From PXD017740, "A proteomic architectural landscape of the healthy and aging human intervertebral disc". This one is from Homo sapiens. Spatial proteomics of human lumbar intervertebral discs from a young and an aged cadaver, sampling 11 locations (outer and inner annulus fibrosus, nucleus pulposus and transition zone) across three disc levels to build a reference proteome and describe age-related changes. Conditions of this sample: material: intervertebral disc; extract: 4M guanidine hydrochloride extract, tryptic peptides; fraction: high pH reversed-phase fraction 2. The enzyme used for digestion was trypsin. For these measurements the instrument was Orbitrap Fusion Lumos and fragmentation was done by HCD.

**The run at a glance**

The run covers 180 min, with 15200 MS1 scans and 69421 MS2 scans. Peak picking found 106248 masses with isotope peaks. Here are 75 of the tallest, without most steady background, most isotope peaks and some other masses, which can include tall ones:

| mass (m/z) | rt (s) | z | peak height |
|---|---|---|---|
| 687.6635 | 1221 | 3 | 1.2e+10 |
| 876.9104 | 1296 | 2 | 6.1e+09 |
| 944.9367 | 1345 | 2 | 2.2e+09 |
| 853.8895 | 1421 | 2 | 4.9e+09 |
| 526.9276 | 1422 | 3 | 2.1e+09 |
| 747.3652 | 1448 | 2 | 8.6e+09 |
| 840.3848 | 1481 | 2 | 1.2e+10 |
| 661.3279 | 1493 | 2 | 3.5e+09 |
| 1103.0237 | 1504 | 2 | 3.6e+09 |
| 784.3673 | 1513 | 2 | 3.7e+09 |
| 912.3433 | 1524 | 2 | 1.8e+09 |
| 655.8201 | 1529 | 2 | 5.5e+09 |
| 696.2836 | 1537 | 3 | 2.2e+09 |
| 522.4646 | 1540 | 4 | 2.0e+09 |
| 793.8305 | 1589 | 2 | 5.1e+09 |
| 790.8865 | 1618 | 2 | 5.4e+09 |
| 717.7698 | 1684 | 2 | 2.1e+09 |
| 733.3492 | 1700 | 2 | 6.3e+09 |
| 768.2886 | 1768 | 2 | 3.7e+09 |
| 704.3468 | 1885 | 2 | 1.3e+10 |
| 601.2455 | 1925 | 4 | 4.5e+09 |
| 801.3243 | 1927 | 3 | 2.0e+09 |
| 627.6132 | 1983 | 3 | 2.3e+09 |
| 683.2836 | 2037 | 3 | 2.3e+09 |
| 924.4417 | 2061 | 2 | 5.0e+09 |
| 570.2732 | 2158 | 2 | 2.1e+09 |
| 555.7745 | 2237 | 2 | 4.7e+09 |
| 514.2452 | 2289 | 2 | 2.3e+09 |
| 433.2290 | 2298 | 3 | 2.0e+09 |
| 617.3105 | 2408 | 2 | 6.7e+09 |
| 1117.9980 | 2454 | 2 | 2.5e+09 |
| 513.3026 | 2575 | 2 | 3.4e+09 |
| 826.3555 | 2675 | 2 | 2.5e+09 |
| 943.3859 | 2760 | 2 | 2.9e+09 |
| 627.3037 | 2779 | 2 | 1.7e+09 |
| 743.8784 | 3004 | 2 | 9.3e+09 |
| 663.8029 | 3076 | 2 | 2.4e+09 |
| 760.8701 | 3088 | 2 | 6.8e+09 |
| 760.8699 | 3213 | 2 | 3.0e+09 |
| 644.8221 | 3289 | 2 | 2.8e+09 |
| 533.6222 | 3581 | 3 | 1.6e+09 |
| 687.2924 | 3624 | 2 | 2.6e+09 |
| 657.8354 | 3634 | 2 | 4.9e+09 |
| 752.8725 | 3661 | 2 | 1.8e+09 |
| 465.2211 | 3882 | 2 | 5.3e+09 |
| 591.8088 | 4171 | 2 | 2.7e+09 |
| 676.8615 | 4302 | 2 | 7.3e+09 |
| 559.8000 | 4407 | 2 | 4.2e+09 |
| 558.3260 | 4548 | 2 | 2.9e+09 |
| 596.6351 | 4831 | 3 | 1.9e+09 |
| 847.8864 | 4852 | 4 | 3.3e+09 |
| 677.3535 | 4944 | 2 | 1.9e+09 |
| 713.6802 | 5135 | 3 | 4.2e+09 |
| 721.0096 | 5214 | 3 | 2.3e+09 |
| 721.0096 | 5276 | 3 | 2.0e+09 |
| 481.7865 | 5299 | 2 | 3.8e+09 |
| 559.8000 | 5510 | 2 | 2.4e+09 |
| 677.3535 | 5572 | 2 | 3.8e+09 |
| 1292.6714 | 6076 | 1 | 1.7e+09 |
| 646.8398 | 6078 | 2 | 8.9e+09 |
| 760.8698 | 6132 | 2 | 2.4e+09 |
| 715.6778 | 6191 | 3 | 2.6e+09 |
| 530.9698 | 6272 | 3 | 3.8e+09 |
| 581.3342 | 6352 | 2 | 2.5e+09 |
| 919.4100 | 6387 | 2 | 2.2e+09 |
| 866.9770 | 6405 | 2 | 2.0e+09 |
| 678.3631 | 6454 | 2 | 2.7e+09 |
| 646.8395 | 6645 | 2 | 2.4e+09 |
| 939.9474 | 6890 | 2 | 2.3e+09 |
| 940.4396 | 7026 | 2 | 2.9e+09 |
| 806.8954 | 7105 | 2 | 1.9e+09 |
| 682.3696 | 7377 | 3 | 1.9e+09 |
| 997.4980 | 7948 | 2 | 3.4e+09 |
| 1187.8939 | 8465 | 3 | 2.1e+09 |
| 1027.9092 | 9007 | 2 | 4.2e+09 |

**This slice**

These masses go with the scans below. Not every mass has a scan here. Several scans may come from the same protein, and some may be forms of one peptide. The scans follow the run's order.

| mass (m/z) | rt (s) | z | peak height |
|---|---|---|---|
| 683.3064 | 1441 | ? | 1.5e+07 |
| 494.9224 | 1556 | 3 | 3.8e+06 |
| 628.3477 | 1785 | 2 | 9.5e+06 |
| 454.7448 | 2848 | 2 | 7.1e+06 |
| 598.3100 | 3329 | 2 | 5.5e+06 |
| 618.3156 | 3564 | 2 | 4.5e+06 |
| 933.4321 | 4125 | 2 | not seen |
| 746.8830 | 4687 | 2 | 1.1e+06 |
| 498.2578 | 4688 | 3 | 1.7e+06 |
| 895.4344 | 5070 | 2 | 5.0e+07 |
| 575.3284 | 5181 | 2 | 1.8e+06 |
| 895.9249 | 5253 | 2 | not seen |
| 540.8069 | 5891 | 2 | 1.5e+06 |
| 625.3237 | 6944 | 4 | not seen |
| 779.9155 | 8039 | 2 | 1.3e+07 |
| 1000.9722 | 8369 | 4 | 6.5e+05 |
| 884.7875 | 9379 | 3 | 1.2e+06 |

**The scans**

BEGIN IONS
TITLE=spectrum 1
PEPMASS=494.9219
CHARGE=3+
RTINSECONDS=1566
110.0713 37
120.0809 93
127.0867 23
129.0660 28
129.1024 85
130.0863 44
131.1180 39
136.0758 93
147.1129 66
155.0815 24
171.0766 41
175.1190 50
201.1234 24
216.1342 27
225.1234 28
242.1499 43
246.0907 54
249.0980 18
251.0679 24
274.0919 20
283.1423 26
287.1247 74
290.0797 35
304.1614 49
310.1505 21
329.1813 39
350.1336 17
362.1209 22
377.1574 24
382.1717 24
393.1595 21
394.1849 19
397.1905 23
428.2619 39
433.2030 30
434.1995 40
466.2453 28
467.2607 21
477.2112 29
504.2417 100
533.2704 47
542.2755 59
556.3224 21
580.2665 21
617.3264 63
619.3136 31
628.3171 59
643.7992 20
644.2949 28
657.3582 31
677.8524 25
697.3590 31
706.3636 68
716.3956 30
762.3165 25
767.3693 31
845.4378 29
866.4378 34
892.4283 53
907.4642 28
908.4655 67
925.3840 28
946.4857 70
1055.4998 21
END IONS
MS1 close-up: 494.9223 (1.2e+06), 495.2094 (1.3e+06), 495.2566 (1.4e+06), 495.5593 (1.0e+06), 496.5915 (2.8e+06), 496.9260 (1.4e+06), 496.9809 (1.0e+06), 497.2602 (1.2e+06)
Match: AGVTAHTQ[Deamidated]VLAEER
Reliability: near certain, 99%
From: Semaphorin-3B (SEMA3B, Q13214)
Annotated peaks: 110.0713 H immonium, 129.0660 b2, 175.1190 y1, 304.1614 y2, 310.1505 internal TAH, 329.1813 b4, 433.2030 y3, 504.2417 y4, 533.2704 y9-H2O²⁺, 542.2755 y9²⁺, 617.3264 y5, 619.3136 y11-H2O²⁺, 628.3171 y11²⁺, 677.8524 y12²⁺, 697.3590 y13-H2O²⁺, 706.3636 y13²⁺, 716.3956 y6, 767.3693 b8, 845.4378 y7, 866.4378 b9, 946.4857 y8

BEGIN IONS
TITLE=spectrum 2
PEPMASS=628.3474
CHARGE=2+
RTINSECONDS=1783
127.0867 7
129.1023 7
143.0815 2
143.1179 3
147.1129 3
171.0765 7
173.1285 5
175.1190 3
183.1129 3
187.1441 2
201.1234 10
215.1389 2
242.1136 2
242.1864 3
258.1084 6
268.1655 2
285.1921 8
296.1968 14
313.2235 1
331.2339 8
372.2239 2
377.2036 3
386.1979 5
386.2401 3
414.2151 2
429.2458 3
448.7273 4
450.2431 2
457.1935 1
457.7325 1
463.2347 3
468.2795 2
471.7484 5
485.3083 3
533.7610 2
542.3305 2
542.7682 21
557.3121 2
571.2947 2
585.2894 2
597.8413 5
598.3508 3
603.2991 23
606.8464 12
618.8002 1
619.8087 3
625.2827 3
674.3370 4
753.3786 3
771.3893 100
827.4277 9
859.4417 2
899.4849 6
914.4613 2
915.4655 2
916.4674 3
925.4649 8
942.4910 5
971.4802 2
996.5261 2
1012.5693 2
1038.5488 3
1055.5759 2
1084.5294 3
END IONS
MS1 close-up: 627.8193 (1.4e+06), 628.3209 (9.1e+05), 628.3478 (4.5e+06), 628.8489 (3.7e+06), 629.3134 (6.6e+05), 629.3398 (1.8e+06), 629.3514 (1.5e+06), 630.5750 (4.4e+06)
Match: VTIK[Carbamyl]PAPETEK
Reliability: very likely, 90%
From: Complement C3 (C3, P01024)
Annotated peaks: 129.1023 y1-H2O, 147.1129 y1, 173.1285 a2, 183.1129 b2-H2O, 187.1441 internal TI-CO, 201.1234 b2, 215.1389 internal TI, 285.1921 internal IK[Carbamyl], 296.1968 b3-H2O, 377.2036 y3, 386.1979 y7²⁺, 386.2401 internal TIK[Carbamyl], 457.1935 internal PETE, 463.2347 y8-NH3²⁺, 468.2795 b4-NH3, 471.7484 y8²⁺, 485.3083 b4, 585.2894 y5-H2O, 603.2991 y5, 625.2827 internal PAPETE, 674.3370 y6, 753.3786 y7-H2O, 771.3893 y7, 925.4649 y8-NH3, 942.4910 y8, 1038.5488 y9-NH3, 1055.5759 y9

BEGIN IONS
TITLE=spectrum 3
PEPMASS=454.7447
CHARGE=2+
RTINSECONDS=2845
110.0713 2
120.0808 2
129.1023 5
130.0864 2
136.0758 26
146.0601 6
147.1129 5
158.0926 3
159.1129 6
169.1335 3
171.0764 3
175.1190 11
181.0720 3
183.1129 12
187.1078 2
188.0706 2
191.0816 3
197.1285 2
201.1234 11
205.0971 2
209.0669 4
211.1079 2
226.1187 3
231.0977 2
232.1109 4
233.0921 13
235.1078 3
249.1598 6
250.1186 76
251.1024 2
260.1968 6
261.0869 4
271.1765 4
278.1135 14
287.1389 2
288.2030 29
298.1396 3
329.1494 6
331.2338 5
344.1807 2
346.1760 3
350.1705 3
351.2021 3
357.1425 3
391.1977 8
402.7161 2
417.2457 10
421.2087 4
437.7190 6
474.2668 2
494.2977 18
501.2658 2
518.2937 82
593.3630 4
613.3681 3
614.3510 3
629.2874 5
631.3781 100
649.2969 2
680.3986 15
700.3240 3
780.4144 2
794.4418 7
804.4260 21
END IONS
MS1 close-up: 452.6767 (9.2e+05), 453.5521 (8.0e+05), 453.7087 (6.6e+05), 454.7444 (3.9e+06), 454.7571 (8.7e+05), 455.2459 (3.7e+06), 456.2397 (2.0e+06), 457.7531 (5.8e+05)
Match: NYITELR
Reliability: near certain, 99%
From: Complement C3 (C3, P01024)
Annotated peaks: 136.0758 Y immonium, 158.0926 y1-NH3, 175.1190 y1, 231.0977 internal TE, 250.1186 a2, 261.0869 b2-NH3, 271.1765 y2-NH3, 278.1135 b2, 288.2030 y2, 344.1807 internal ITE, 391.1977 b3, 417.2457 y3, 501.2658 y4-NH3, 518.2937 y4, 613.3681 y5-H2O, 614.3510 y5-NH3, 631.3781 y5, 794.4418 y6

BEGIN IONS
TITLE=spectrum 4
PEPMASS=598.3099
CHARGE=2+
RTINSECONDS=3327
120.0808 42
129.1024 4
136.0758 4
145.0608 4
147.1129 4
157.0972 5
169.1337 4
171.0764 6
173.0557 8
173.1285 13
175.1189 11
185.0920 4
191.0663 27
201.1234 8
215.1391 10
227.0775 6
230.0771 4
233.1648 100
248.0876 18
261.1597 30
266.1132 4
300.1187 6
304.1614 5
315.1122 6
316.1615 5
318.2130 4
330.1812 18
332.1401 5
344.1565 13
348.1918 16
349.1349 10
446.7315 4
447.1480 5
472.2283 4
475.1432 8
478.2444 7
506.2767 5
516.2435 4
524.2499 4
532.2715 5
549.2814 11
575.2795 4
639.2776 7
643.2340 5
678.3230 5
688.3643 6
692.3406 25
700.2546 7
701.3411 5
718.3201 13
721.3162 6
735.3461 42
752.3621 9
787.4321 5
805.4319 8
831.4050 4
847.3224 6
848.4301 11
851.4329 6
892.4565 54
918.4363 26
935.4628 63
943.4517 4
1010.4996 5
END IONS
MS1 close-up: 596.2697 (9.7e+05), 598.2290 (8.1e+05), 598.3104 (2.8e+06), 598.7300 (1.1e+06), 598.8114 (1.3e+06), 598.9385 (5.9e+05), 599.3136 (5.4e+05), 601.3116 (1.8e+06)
Match: FISLGEAC[Carbamidomethyl]K[Carbamyl]K
Reliability: very likely, 90%
From: Complement C3 (C3, P01024)
Annotated peaks: 120.0808 F immonium, 129.1024 y1-H2O, 147.1129 y1, 173.1285 internal IS-CO, 201.1234 internal IS, 233.1648 a2, 261.1597 b2, 318.2130 y2, 330.1812 b3-H2O, 332.1401 internal C[Carbamidomethyl]K[Carbamyl], 348.1918 b3, 478.2444 y3, 549.2814 y4, 678.3230 y5, 718.3201 y6-NH3, 735.3461 y6, 831.4050 y7-NH3, 848.4301 y7, 918.4363 y8-NH3, 935.4628 y8

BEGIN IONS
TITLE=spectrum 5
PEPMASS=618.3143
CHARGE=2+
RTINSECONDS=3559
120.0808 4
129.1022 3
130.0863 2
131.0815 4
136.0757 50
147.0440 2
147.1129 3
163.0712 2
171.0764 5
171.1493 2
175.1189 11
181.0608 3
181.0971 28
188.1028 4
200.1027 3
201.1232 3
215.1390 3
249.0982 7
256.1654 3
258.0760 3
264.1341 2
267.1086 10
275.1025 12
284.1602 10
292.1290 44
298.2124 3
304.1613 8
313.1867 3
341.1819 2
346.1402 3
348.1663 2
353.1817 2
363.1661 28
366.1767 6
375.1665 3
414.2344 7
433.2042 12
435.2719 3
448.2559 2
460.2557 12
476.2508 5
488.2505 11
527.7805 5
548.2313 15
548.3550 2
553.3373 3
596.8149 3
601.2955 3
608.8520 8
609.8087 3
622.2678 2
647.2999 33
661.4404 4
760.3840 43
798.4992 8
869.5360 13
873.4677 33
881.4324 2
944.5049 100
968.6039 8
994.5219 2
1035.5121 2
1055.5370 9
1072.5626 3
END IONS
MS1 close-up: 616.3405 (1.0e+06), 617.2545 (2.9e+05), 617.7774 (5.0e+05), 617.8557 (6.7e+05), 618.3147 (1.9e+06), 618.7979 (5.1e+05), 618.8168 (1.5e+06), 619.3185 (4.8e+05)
Match: YQALLVDEER
Reliability: near certain, 99%
From: Semaphorin-3B (SEMA3B, Q13214)
Annotated peaks: 136.0757 Y immonium, 175.1189 y1, 200.1027 internal QA, 264.1341 a2, 275.1025 b2-NH3, 292.1290 b2, 298.2124 internal ALL, 304.1613 y2, 313.1867 internal QAL, 346.1402 b3-NH3, 363.1661 b3, 433.2042 y3, 448.2559 a4, 476.2508 b4, 527.7805 y9-H2O²⁺, 548.2313 y4, 609.8087 p-NH3²⁺, 647.2999 y5, 760.3840 y6, 873.4677 y7, 944.5049 y8, 1055.5370 y9-NH3, 1072.5626 y9

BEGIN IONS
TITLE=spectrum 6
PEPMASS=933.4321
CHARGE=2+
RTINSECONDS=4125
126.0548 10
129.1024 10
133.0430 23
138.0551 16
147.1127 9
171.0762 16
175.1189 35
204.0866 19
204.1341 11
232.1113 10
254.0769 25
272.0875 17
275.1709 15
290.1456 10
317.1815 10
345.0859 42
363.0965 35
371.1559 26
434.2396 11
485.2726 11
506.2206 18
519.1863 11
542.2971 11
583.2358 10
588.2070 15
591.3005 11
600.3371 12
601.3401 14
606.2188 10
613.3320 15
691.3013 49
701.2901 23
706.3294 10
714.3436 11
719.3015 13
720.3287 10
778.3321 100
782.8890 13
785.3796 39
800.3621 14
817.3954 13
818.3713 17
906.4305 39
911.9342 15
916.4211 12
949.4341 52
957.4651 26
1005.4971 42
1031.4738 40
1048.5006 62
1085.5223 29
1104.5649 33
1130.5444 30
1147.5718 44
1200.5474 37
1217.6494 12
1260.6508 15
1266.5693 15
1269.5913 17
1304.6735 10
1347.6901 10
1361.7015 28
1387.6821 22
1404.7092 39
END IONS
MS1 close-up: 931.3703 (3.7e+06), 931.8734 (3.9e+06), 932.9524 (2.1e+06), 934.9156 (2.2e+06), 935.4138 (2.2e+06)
Match: DSC[Carbamidomethyl]VGSLVVK[Carbamyl]SGQSEDR
Reliability: very likely, 90%
From: Complement C3 (C3, P01024)
Annotated peaks: 133.0430 C(cam) immonium, 175.1189 y1, 290.1456 y2, 345.0859 b3-H2O, 363.0965 b3, 506.2206 y4, 519.1863 b5, 588.2070 b6-H2O, 606.2188 b6, 691.3013 y6, 701.2901 b7-H2O, 719.3015 b7, 778.3321 y7, 800.3621 b8-H2O, 818.3713 b8, 949.4341 y8, 1031.4738 y9-NH3, 1048.5006 y9, 1130.5444 y10-NH3, 1147.5718 y10, 1260.6508 y11, 1347.6901 y12, 1387.6821 y13-NH3, 1404.7092 y13

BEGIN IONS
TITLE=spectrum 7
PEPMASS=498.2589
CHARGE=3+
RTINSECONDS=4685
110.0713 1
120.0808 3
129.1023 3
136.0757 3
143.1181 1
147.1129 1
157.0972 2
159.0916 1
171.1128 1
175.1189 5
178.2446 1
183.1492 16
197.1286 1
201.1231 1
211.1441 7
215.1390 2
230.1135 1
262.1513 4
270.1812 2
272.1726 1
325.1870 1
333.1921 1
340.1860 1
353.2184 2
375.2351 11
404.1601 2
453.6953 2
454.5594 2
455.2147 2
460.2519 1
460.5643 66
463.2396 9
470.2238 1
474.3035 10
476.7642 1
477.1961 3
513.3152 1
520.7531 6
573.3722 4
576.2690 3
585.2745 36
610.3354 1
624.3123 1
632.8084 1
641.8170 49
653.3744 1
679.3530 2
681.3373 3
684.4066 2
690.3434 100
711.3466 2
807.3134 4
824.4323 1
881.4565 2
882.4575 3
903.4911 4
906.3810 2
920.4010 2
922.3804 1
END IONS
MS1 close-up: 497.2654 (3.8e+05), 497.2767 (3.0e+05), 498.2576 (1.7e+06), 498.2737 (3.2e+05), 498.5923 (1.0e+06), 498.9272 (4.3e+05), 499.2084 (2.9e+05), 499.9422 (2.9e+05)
Match: IPIEDGSGEVVLSR and a sodium ion in place of a proton (+21.982 Da), position not fixed by the fragments
Reliability: very likely, 90%
From: Complement C3 (C3, P01024)
Annotated peaks: 175.1189 y1, 183.1492 a2, 201.1231 internal LS, 211.1441 b2, 262.1513 y2, 340.1860 internal PIE, 375.2351 y3, 455.2147 internal PIED, 460.5643 y13³⁺, 463.2396 y9²⁺, 474.3035 y4, 520.7531 y10²⁺, 573.3722 y5, 576.2690 y11-H2O²⁺, 585.2745 y11²⁺, 632.8084 y12-H2O²⁺, 641.8170 y12²⁺, 681.3373 y13-H2O²⁺, 690.3434 y13²⁺, 920.4010 b9

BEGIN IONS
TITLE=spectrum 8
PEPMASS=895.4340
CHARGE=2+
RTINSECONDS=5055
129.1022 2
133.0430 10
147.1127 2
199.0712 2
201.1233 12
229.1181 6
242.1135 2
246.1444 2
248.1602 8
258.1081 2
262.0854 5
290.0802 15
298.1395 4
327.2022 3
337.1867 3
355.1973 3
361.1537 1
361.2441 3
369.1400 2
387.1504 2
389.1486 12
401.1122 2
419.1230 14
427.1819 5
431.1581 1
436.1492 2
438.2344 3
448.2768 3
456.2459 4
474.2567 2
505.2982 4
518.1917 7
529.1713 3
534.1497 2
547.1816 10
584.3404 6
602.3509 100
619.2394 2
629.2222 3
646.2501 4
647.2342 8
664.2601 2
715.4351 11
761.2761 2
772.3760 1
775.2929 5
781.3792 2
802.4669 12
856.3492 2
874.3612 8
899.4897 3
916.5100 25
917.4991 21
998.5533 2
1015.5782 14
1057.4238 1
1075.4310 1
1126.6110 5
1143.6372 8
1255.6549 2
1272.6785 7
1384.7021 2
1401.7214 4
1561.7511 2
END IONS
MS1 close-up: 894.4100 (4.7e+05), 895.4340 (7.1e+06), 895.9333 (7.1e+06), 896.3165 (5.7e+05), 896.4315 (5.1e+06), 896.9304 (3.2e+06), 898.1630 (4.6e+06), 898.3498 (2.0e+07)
Match: DIC[Carbamidomethyl]EEQVNSLPGSITK
Reliability: near certain, 99%
From: Complement C3 (C3, P01024)
Annotated peaks: 129.1022 y1-H2O, 133.0430 C(cam) immonium, 147.1127 y1, 201.1233 a2, 229.1181 b2, 242.1135 internal PGS, 248.1602 y2, 258.1081 internal EQ, 262.0854 internal C[Carbamidomethyl]E-CO, 290.0802 internal C[Carbamidomethyl]E, 355.1973 internal SLPG, 361.1537 a3, 361.2441 y3, 369.1400 internal EEQ-H2O, 387.1504 internal EEQ, 389.1486 b3, 401.1122 internal C[Carbamidomethyl]EE-H2O, 419.1230 internal C[Carbamidomethyl]EE, 448.2768 y4, 456.2459 internal PGSIT, 505.2982 y5, 518.1917 b4, 547.1816 internal C[Carbamidomethyl]EEQ, 584.3404 y6-H2O, 602.3509 y6, 619.2394 a5, 629.2222 b5-H2O, 647.2342 b5, 715.4351 y7, 772.3760 y14-H2O²⁺, 775.2929 b6, 781.3792 y14²⁺, 802.4669 y8, 856.3492 b7-H2O, 874.3612 b7, 899.4897 y9-NH3, 916.5100 y9, 998.5533 y10-NH3, 1015.5782 y10, 1057.4238 b9-H2O, 1075.4310 b9, 1126.6110 y11-NH3, 1143.6372 y11, 1255.6549 y12-NH3, 1272.6785 y12, 1384.7021 y13-NH3, 1401.7214 y13, 1561.7511 y14

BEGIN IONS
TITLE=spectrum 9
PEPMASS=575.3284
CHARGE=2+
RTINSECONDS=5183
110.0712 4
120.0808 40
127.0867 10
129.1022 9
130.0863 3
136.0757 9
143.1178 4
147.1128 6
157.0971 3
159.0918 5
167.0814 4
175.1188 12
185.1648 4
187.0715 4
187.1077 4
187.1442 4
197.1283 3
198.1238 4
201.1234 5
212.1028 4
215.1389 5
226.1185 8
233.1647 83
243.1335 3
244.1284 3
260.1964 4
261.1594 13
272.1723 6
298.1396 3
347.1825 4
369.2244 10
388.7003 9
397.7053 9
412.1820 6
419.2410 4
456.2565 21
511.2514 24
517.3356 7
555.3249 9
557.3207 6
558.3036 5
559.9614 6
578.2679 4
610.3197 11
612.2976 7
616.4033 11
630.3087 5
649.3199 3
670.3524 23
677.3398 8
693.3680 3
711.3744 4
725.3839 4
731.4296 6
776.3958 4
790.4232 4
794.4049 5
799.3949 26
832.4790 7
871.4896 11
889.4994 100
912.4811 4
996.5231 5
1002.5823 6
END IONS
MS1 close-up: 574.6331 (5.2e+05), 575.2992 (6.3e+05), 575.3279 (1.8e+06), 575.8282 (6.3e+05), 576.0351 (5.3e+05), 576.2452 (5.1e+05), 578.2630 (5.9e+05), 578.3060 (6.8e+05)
Match: FIGTDVGTVLK
Reliability: near certain, 99%
From: Semaphorin-3B (SEMA3B, Q13214) (or a close relative)
Annotated peaks: 120.0808 F immonium, 129.1022 y1-H2O, 130.0863 y1-NH3, 147.1128 y1, 157.0971 internal VG, 201.1234 internal TV, 233.1647 a2, 260.1964 y2, 261.1594 b2, 517.3356 y5, 616.4033 y6, 731.4296 y7, 832.4790 y8, 871.4896 y9-H2O, 889.4994 y9, 1002.5823 y10

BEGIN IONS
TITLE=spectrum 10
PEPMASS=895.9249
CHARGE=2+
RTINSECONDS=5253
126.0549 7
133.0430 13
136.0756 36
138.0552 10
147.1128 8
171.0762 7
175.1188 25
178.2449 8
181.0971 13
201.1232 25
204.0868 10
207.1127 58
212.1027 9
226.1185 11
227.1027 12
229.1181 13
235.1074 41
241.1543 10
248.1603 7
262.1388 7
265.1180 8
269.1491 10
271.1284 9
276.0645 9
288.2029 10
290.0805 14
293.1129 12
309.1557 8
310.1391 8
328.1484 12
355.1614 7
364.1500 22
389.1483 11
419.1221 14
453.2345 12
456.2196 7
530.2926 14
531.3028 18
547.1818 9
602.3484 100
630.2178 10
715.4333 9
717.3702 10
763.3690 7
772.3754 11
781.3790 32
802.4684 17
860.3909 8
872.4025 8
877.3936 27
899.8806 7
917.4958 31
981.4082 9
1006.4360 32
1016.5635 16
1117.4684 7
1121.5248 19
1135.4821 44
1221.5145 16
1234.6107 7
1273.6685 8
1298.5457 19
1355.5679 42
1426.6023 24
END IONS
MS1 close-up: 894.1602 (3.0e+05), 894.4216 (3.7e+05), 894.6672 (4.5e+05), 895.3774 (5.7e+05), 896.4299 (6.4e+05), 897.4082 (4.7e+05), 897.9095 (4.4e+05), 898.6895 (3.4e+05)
Compared with scan 8, the neutral mass is about 0.98 Da heavier. Shared peaks include that scan's b2, b3, y1, y2, y6, y7 and y8. Shifted by that mass: scan 8's y9 to 917.4958, y10 to 1016.5635, y12 to 1273.6685.
Match: DIC[Carbamidomethyl]EEQVN[Deamidated]SLPGSITK
Reliability: near certain, 99%
From: Complement C3 (C3, P01024)
Annotated peaks: 133.0430 C(cam) immonium, 147.1128 y1, 201.1232 a2, 229.1181 b2, 248.1603 y2, 389.1483 b3, 419.1221 internal C[Carbamidomethyl]EE, 547.1818 internal C[Carbamidomethyl]EEQ, 602.3484 y6, 715.4333 y7, 802.4684 y8, 917.4958 y9, 1016.5635 y10, 1273.6685 y12

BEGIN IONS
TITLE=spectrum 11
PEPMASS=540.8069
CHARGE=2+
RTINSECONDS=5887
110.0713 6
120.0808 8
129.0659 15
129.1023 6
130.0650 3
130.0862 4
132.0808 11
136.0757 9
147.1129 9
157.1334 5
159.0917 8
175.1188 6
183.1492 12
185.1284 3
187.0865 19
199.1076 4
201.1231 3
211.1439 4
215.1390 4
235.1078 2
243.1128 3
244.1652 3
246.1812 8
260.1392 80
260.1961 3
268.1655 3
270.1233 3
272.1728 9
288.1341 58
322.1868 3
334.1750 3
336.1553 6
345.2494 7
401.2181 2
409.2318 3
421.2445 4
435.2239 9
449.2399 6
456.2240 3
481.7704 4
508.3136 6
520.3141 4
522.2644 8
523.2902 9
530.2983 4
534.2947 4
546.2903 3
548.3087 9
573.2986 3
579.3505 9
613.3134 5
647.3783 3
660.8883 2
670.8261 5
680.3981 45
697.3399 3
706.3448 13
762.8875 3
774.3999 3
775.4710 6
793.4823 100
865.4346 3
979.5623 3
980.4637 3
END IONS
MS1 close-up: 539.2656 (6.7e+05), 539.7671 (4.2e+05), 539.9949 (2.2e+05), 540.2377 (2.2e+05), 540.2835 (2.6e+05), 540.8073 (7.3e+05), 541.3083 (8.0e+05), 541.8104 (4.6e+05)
Match: TWLTAYVVK
Reliability: near certain, 99%
From: Complement C3 (C3, P01024)
Annotated peaks: 129.1023 y1-H2O, 130.0862 y1-NH3, 136.0757 Y immonium, 147.1129 y1, 159.0917 W immonium, 215.1390 internal LT, 235.1078 internal AY, 246.1812 y2, 260.1392 a2, 270.1233 b2-H2O, 288.1341 b2, 334.1750 internal AYV, 336.1553 internal TAY, 345.2494 y3, 401.2181 b3, 435.2239 internal TAYV, 449.2399 internal LTAY, 481.7704 y8-NH3²⁺, 508.3136 y4, 573.2986 b5, 579.3505 y5, 680.3981 y6, 775.4710 y7-H2O, 793.4823 y7, 979.5623 y8

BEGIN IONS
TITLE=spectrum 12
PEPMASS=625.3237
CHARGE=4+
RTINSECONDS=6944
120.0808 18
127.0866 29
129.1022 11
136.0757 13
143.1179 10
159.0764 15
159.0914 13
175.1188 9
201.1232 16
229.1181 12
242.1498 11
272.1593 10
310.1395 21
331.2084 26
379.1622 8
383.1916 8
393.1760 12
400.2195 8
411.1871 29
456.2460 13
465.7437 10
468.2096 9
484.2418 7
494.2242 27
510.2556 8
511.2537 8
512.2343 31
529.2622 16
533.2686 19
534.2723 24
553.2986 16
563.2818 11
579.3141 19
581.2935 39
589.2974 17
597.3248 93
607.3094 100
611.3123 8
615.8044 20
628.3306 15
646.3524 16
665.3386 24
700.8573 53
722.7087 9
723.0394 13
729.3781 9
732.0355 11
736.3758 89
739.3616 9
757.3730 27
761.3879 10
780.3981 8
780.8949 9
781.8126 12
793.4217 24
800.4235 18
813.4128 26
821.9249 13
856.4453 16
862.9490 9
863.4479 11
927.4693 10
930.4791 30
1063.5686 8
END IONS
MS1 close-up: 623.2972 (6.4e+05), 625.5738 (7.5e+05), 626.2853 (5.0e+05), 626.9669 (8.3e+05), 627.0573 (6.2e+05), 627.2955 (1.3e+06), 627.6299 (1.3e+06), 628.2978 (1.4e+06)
Match: TGLQEVEVK[Carbamyl]AAVYHHFISDGVR
Reliability: very likely, 90%
From: Complement C3 (C3, P01024)
Annotated peaks: 120.0808 F immonium, 136.0757 Y immonium, 159.0764 b2, 175.1188 y1, 201.1232 internal IS, 229.1181 internal EV, 242.1498 internal LQ, 272.1593 b3, 331.2084 y3, 383.1916 b4-NH3, 400.2195 b4, 465.7437 y8²⁺, 511.2537 b5-H2O, 512.2343 b5-NH3, 529.2622 b5, 533.2686 y5, 534.2723 y9²⁺, 615.8044 y10²⁺, 628.3306 b6, 646.3524 y6, 665.3386 y11²⁺, 700.8573 y12²⁺, 729.3781 a7, 736.3758 y13²⁺, 739.3616 b7-H2O, 757.3730 b7, 793.4217 y7, 813.4128 y14-NH3²⁺, 821.9249 y14²⁺, 856.4453 b8, 862.9490 y15-NH3²⁺, 863.4479 y15-NH3²⁺ iso1, 927.4693 y16-NH3²⁺, 930.4791 y8

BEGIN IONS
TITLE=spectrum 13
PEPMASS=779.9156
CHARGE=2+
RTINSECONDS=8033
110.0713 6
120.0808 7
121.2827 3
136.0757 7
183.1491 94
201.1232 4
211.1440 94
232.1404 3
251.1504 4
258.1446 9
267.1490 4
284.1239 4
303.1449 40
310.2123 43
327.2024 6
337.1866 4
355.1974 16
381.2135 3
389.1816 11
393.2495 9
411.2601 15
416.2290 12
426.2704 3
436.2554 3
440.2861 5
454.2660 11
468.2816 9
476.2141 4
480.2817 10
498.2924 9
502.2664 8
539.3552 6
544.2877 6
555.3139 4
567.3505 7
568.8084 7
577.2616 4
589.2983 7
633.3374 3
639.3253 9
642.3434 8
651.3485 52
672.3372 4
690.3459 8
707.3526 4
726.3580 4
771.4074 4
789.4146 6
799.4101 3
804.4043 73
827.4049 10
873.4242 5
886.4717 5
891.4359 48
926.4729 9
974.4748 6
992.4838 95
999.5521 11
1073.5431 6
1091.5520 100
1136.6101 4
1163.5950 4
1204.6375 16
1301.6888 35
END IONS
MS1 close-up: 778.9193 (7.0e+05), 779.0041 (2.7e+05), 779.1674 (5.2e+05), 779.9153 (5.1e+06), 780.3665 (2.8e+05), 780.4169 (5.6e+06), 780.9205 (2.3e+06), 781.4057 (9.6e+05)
Match: SGIPIVTSPYQIHF
Reliability: near certain, 99%
From: Complement C3 (C3, P01024)
Annotated peaks: 110.0713 H immonium, 120.0808 F immonium, 136.0757 Y immonium, 183.1491 internal IP-CO, 201.1232 internal VT, 211.1440 internal IP, 251.1504 internal IH, 258.1446 b3, 303.1449 y2, 310.2123 internal PIV, 327.2024 a4, 337.1866 b4-H2O, 355.1974 b4, 389.1816 internal PYQ, 411.2601 internal PIVT, 416.2290 y3, 440.2861 a5, 468.2816 b5, 476.2141 internal SPYQ, 498.2924 internal PIVTS, 502.2664 internal PYQI, 539.3552 a6, 544.2877 y4, 567.3505 b6, 639.3253 internal PYQIH, 642.3434 y11-H2O²⁺, 651.3485 y11²⁺, 707.3526 y5, 771.4074 p-NH3²⁺, 804.4043 y6, 873.4242 y7-H2O, 891.4359 y7, 974.4748 y8-H2O, 992.4838 y8, 1073.5431 y9-H2O, 1091.5520 y9, 1204.6375 y10, 1301.6888 y11

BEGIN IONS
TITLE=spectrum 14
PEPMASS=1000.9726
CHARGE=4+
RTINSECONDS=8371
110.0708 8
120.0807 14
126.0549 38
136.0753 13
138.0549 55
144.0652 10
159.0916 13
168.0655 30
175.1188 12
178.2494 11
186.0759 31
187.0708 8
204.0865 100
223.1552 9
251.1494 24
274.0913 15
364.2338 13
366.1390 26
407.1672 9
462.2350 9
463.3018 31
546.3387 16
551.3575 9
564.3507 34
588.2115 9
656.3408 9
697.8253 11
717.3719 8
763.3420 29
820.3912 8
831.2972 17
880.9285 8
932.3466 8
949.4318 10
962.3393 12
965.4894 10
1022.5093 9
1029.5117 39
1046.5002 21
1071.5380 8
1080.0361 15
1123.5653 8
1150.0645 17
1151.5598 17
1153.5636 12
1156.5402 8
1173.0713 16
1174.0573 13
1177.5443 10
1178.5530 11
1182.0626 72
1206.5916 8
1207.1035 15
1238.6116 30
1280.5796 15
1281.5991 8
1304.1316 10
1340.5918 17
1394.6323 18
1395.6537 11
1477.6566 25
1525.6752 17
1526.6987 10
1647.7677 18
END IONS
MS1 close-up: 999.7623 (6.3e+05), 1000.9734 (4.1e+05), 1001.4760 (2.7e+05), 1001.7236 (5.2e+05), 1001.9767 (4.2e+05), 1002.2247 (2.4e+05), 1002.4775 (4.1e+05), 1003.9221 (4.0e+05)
Match: HLIVTPSGC[Carbamidomethyl]GEQ[Deamidated]NMIGM[Oxidation]TPTVIAVHYLDETEQWEK
Reliability: likely, 65%
Could also be: HLIVTPSGC[Carbamidomethyl]GEQN[Deamidated]MIGM[Oxidation]TPTVIAVHYLDETEQWEK (long shot, 30%)
Positional isomers that this scan does not fully resolve.
From: Complement C3 (C3, P01024)
Annotated peaks, assuming the first: 110.0708 H immonium, 136.0753 Y immonium, 159.0916 W immonium, 187.0708 internal GE, 223.1552 a2, 251.1494 b2, 364.2338 b3, 462.2350 y3, 463.3018 b4, 546.3387 b5-H2O, 564.3507 b5, 588.2115 internal PSGC[Carbamidomethyl]GE, 697.8253 b13²⁺, 763.3420 b14²⁺, 820.3912 y6, 880.9285 y14²⁺, 949.4318 y7, 965.4894 b9, 1022.5093 b10, 1029.5117 y17²⁺, 1071.5380 y18-NH3²⁺, 1080.0361 y18²⁺, 1150.0645 y20-CH4SO²⁺, 1151.5598 b11, 1153.5636 y19²⁺, 1173.0713 y20-H2O²⁺, 1177.5443 y9, 1178.5530 y9 iso1, 1182.0626 y20²⁺, 1238.6116 y21²⁺, 1280.5796 b12, 1304.1316 y22²⁺, 1340.5918 y10, 1394.6323 b13, 1477.6566 y11, 1525.6752 b14, 1647.7677 y13

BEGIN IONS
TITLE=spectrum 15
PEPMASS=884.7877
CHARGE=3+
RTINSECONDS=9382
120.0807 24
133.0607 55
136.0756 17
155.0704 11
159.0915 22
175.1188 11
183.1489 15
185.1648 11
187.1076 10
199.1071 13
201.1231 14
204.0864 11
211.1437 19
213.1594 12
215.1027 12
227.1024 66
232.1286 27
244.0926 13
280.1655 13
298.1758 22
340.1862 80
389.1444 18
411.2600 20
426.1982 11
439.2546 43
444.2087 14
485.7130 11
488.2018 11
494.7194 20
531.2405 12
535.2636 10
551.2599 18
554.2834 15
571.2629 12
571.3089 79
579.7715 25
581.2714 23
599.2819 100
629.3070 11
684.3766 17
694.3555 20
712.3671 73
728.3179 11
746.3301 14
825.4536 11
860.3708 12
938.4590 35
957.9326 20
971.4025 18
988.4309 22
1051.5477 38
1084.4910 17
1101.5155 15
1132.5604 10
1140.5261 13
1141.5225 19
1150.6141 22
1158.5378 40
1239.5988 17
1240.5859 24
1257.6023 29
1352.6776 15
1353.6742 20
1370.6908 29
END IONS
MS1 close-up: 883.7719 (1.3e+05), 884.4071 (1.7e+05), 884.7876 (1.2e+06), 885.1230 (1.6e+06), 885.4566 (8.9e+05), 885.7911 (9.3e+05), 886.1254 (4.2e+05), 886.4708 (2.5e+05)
Match: QDSLSSQNQLGVLPLSWDIPELVN
Reliability: near certain, 99%
From: Complement C3 (C3, P01024)
Annotated peaks: 133.0607 y1, 159.0915 W immonium, 215.1027 y2-NH3, 232.1286 y2, 244.0926 b2, 280.1655 internal PLS-H2O, 298.1758 internal PLS, 340.1862 internal IPE, 389.1444 internal SWD, 411.2600 internal LPLS, 426.1982 b4-H2O, 439.2546 internal PELV, 444.2087 b4, 531.2405 b5, 554.2834 y5-NH3, 571.3089 y5, 599.2819 internal PLSWD, 712.3671 internal PLSWDI, 728.3179 b7-H2O, 746.3301 b7, 860.3708 b8, 971.4025 b9-NH3, 988.4309 b9, 1084.4910 b10-NH3, 1101.5155 b10, 1140.5261 b11-H2O, 1141.5225 b11-H2O iso1, 1158.5378 b11, 1239.5988 b12-H2O, 1240.5859 b12-NH3, 1257.6023 b12, 1352.6776 b13-H2O, 1353.6742 b13-NH3, 1370.6908 b13

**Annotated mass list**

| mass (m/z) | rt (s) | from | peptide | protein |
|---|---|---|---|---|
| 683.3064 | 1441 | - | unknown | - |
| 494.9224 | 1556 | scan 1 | AGVTAHTQ[Deamidated]VLAEER | SEMA3B |
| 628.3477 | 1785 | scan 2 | VTIK[Carbamyl]PAPETEK | C3 |
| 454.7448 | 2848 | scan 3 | NYITELR | C3 |
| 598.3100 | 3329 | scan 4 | FISLGEAC[Carbamidomethyl]K[Carbamyl]K | C3 |
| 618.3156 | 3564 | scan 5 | YQALLVDEER | SEMA3B |
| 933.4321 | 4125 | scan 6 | DSC[Carbamidomethyl]VGSLVVK[Carbamyl]SGQSEDR | C3 |
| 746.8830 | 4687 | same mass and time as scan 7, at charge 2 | IPIEDGSGEVVLSR, carrying a sodium ion in place of a proton (+21.982 Da) at an undetermined site | C3 |
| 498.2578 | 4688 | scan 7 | IPIEDGSGEVVLSR plus a sodium ion in place of a proton (+21.982 Da), site not determined | C3 |
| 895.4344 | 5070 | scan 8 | DIC[Carbamidomethyl]EEQVNSLPGSITK | C3 |
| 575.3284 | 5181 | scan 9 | FIGTDVGTVLK | SEMA3B (or a close relative) |
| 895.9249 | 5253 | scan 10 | DIC[Carbamidomethyl]EEQVN[Deamidated]SLPGSITK | C3 |
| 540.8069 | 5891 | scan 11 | TWLTAYVVK | C3 |
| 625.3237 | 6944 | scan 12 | TGLQEVEVK[Carbamyl]AAVYHHFISDGVR | C3 |
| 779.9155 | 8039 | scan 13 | SGIPIVTSPYQIHF | C3 |
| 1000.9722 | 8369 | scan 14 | HLIVTPSGC[Carbamidomethyl]GEQ[Deamidated]NMIGM[Oxidation]TPTVIAVHYLDETEQWEK (site uncertain) | C3 |
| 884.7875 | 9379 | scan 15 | QDSLSSQNQLGVLPLSWDIPELVN | C3 |

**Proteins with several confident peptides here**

- Scans 1, 5 and 9: 3 peptides of Semaphorin-3B (SEMA3B, Q13214). These scans cover residues 55-64, 449-459 and 608-621 of its 749 residues. 1 of the peptides could also come from a close relative.
- Scans 2, 3, 4, 6, 7, 8, 10, 11, 12, 13, 14 and 15: 11 peptides of Complement C3 (C3, P01024). These scans cover residues 177-200, 291-304, 344-357, 557-573, 713-722, 729-735, 905-926, 1002-1036, 1076-1084, 1156-1171 and 1365-1375 of its 1663 residues.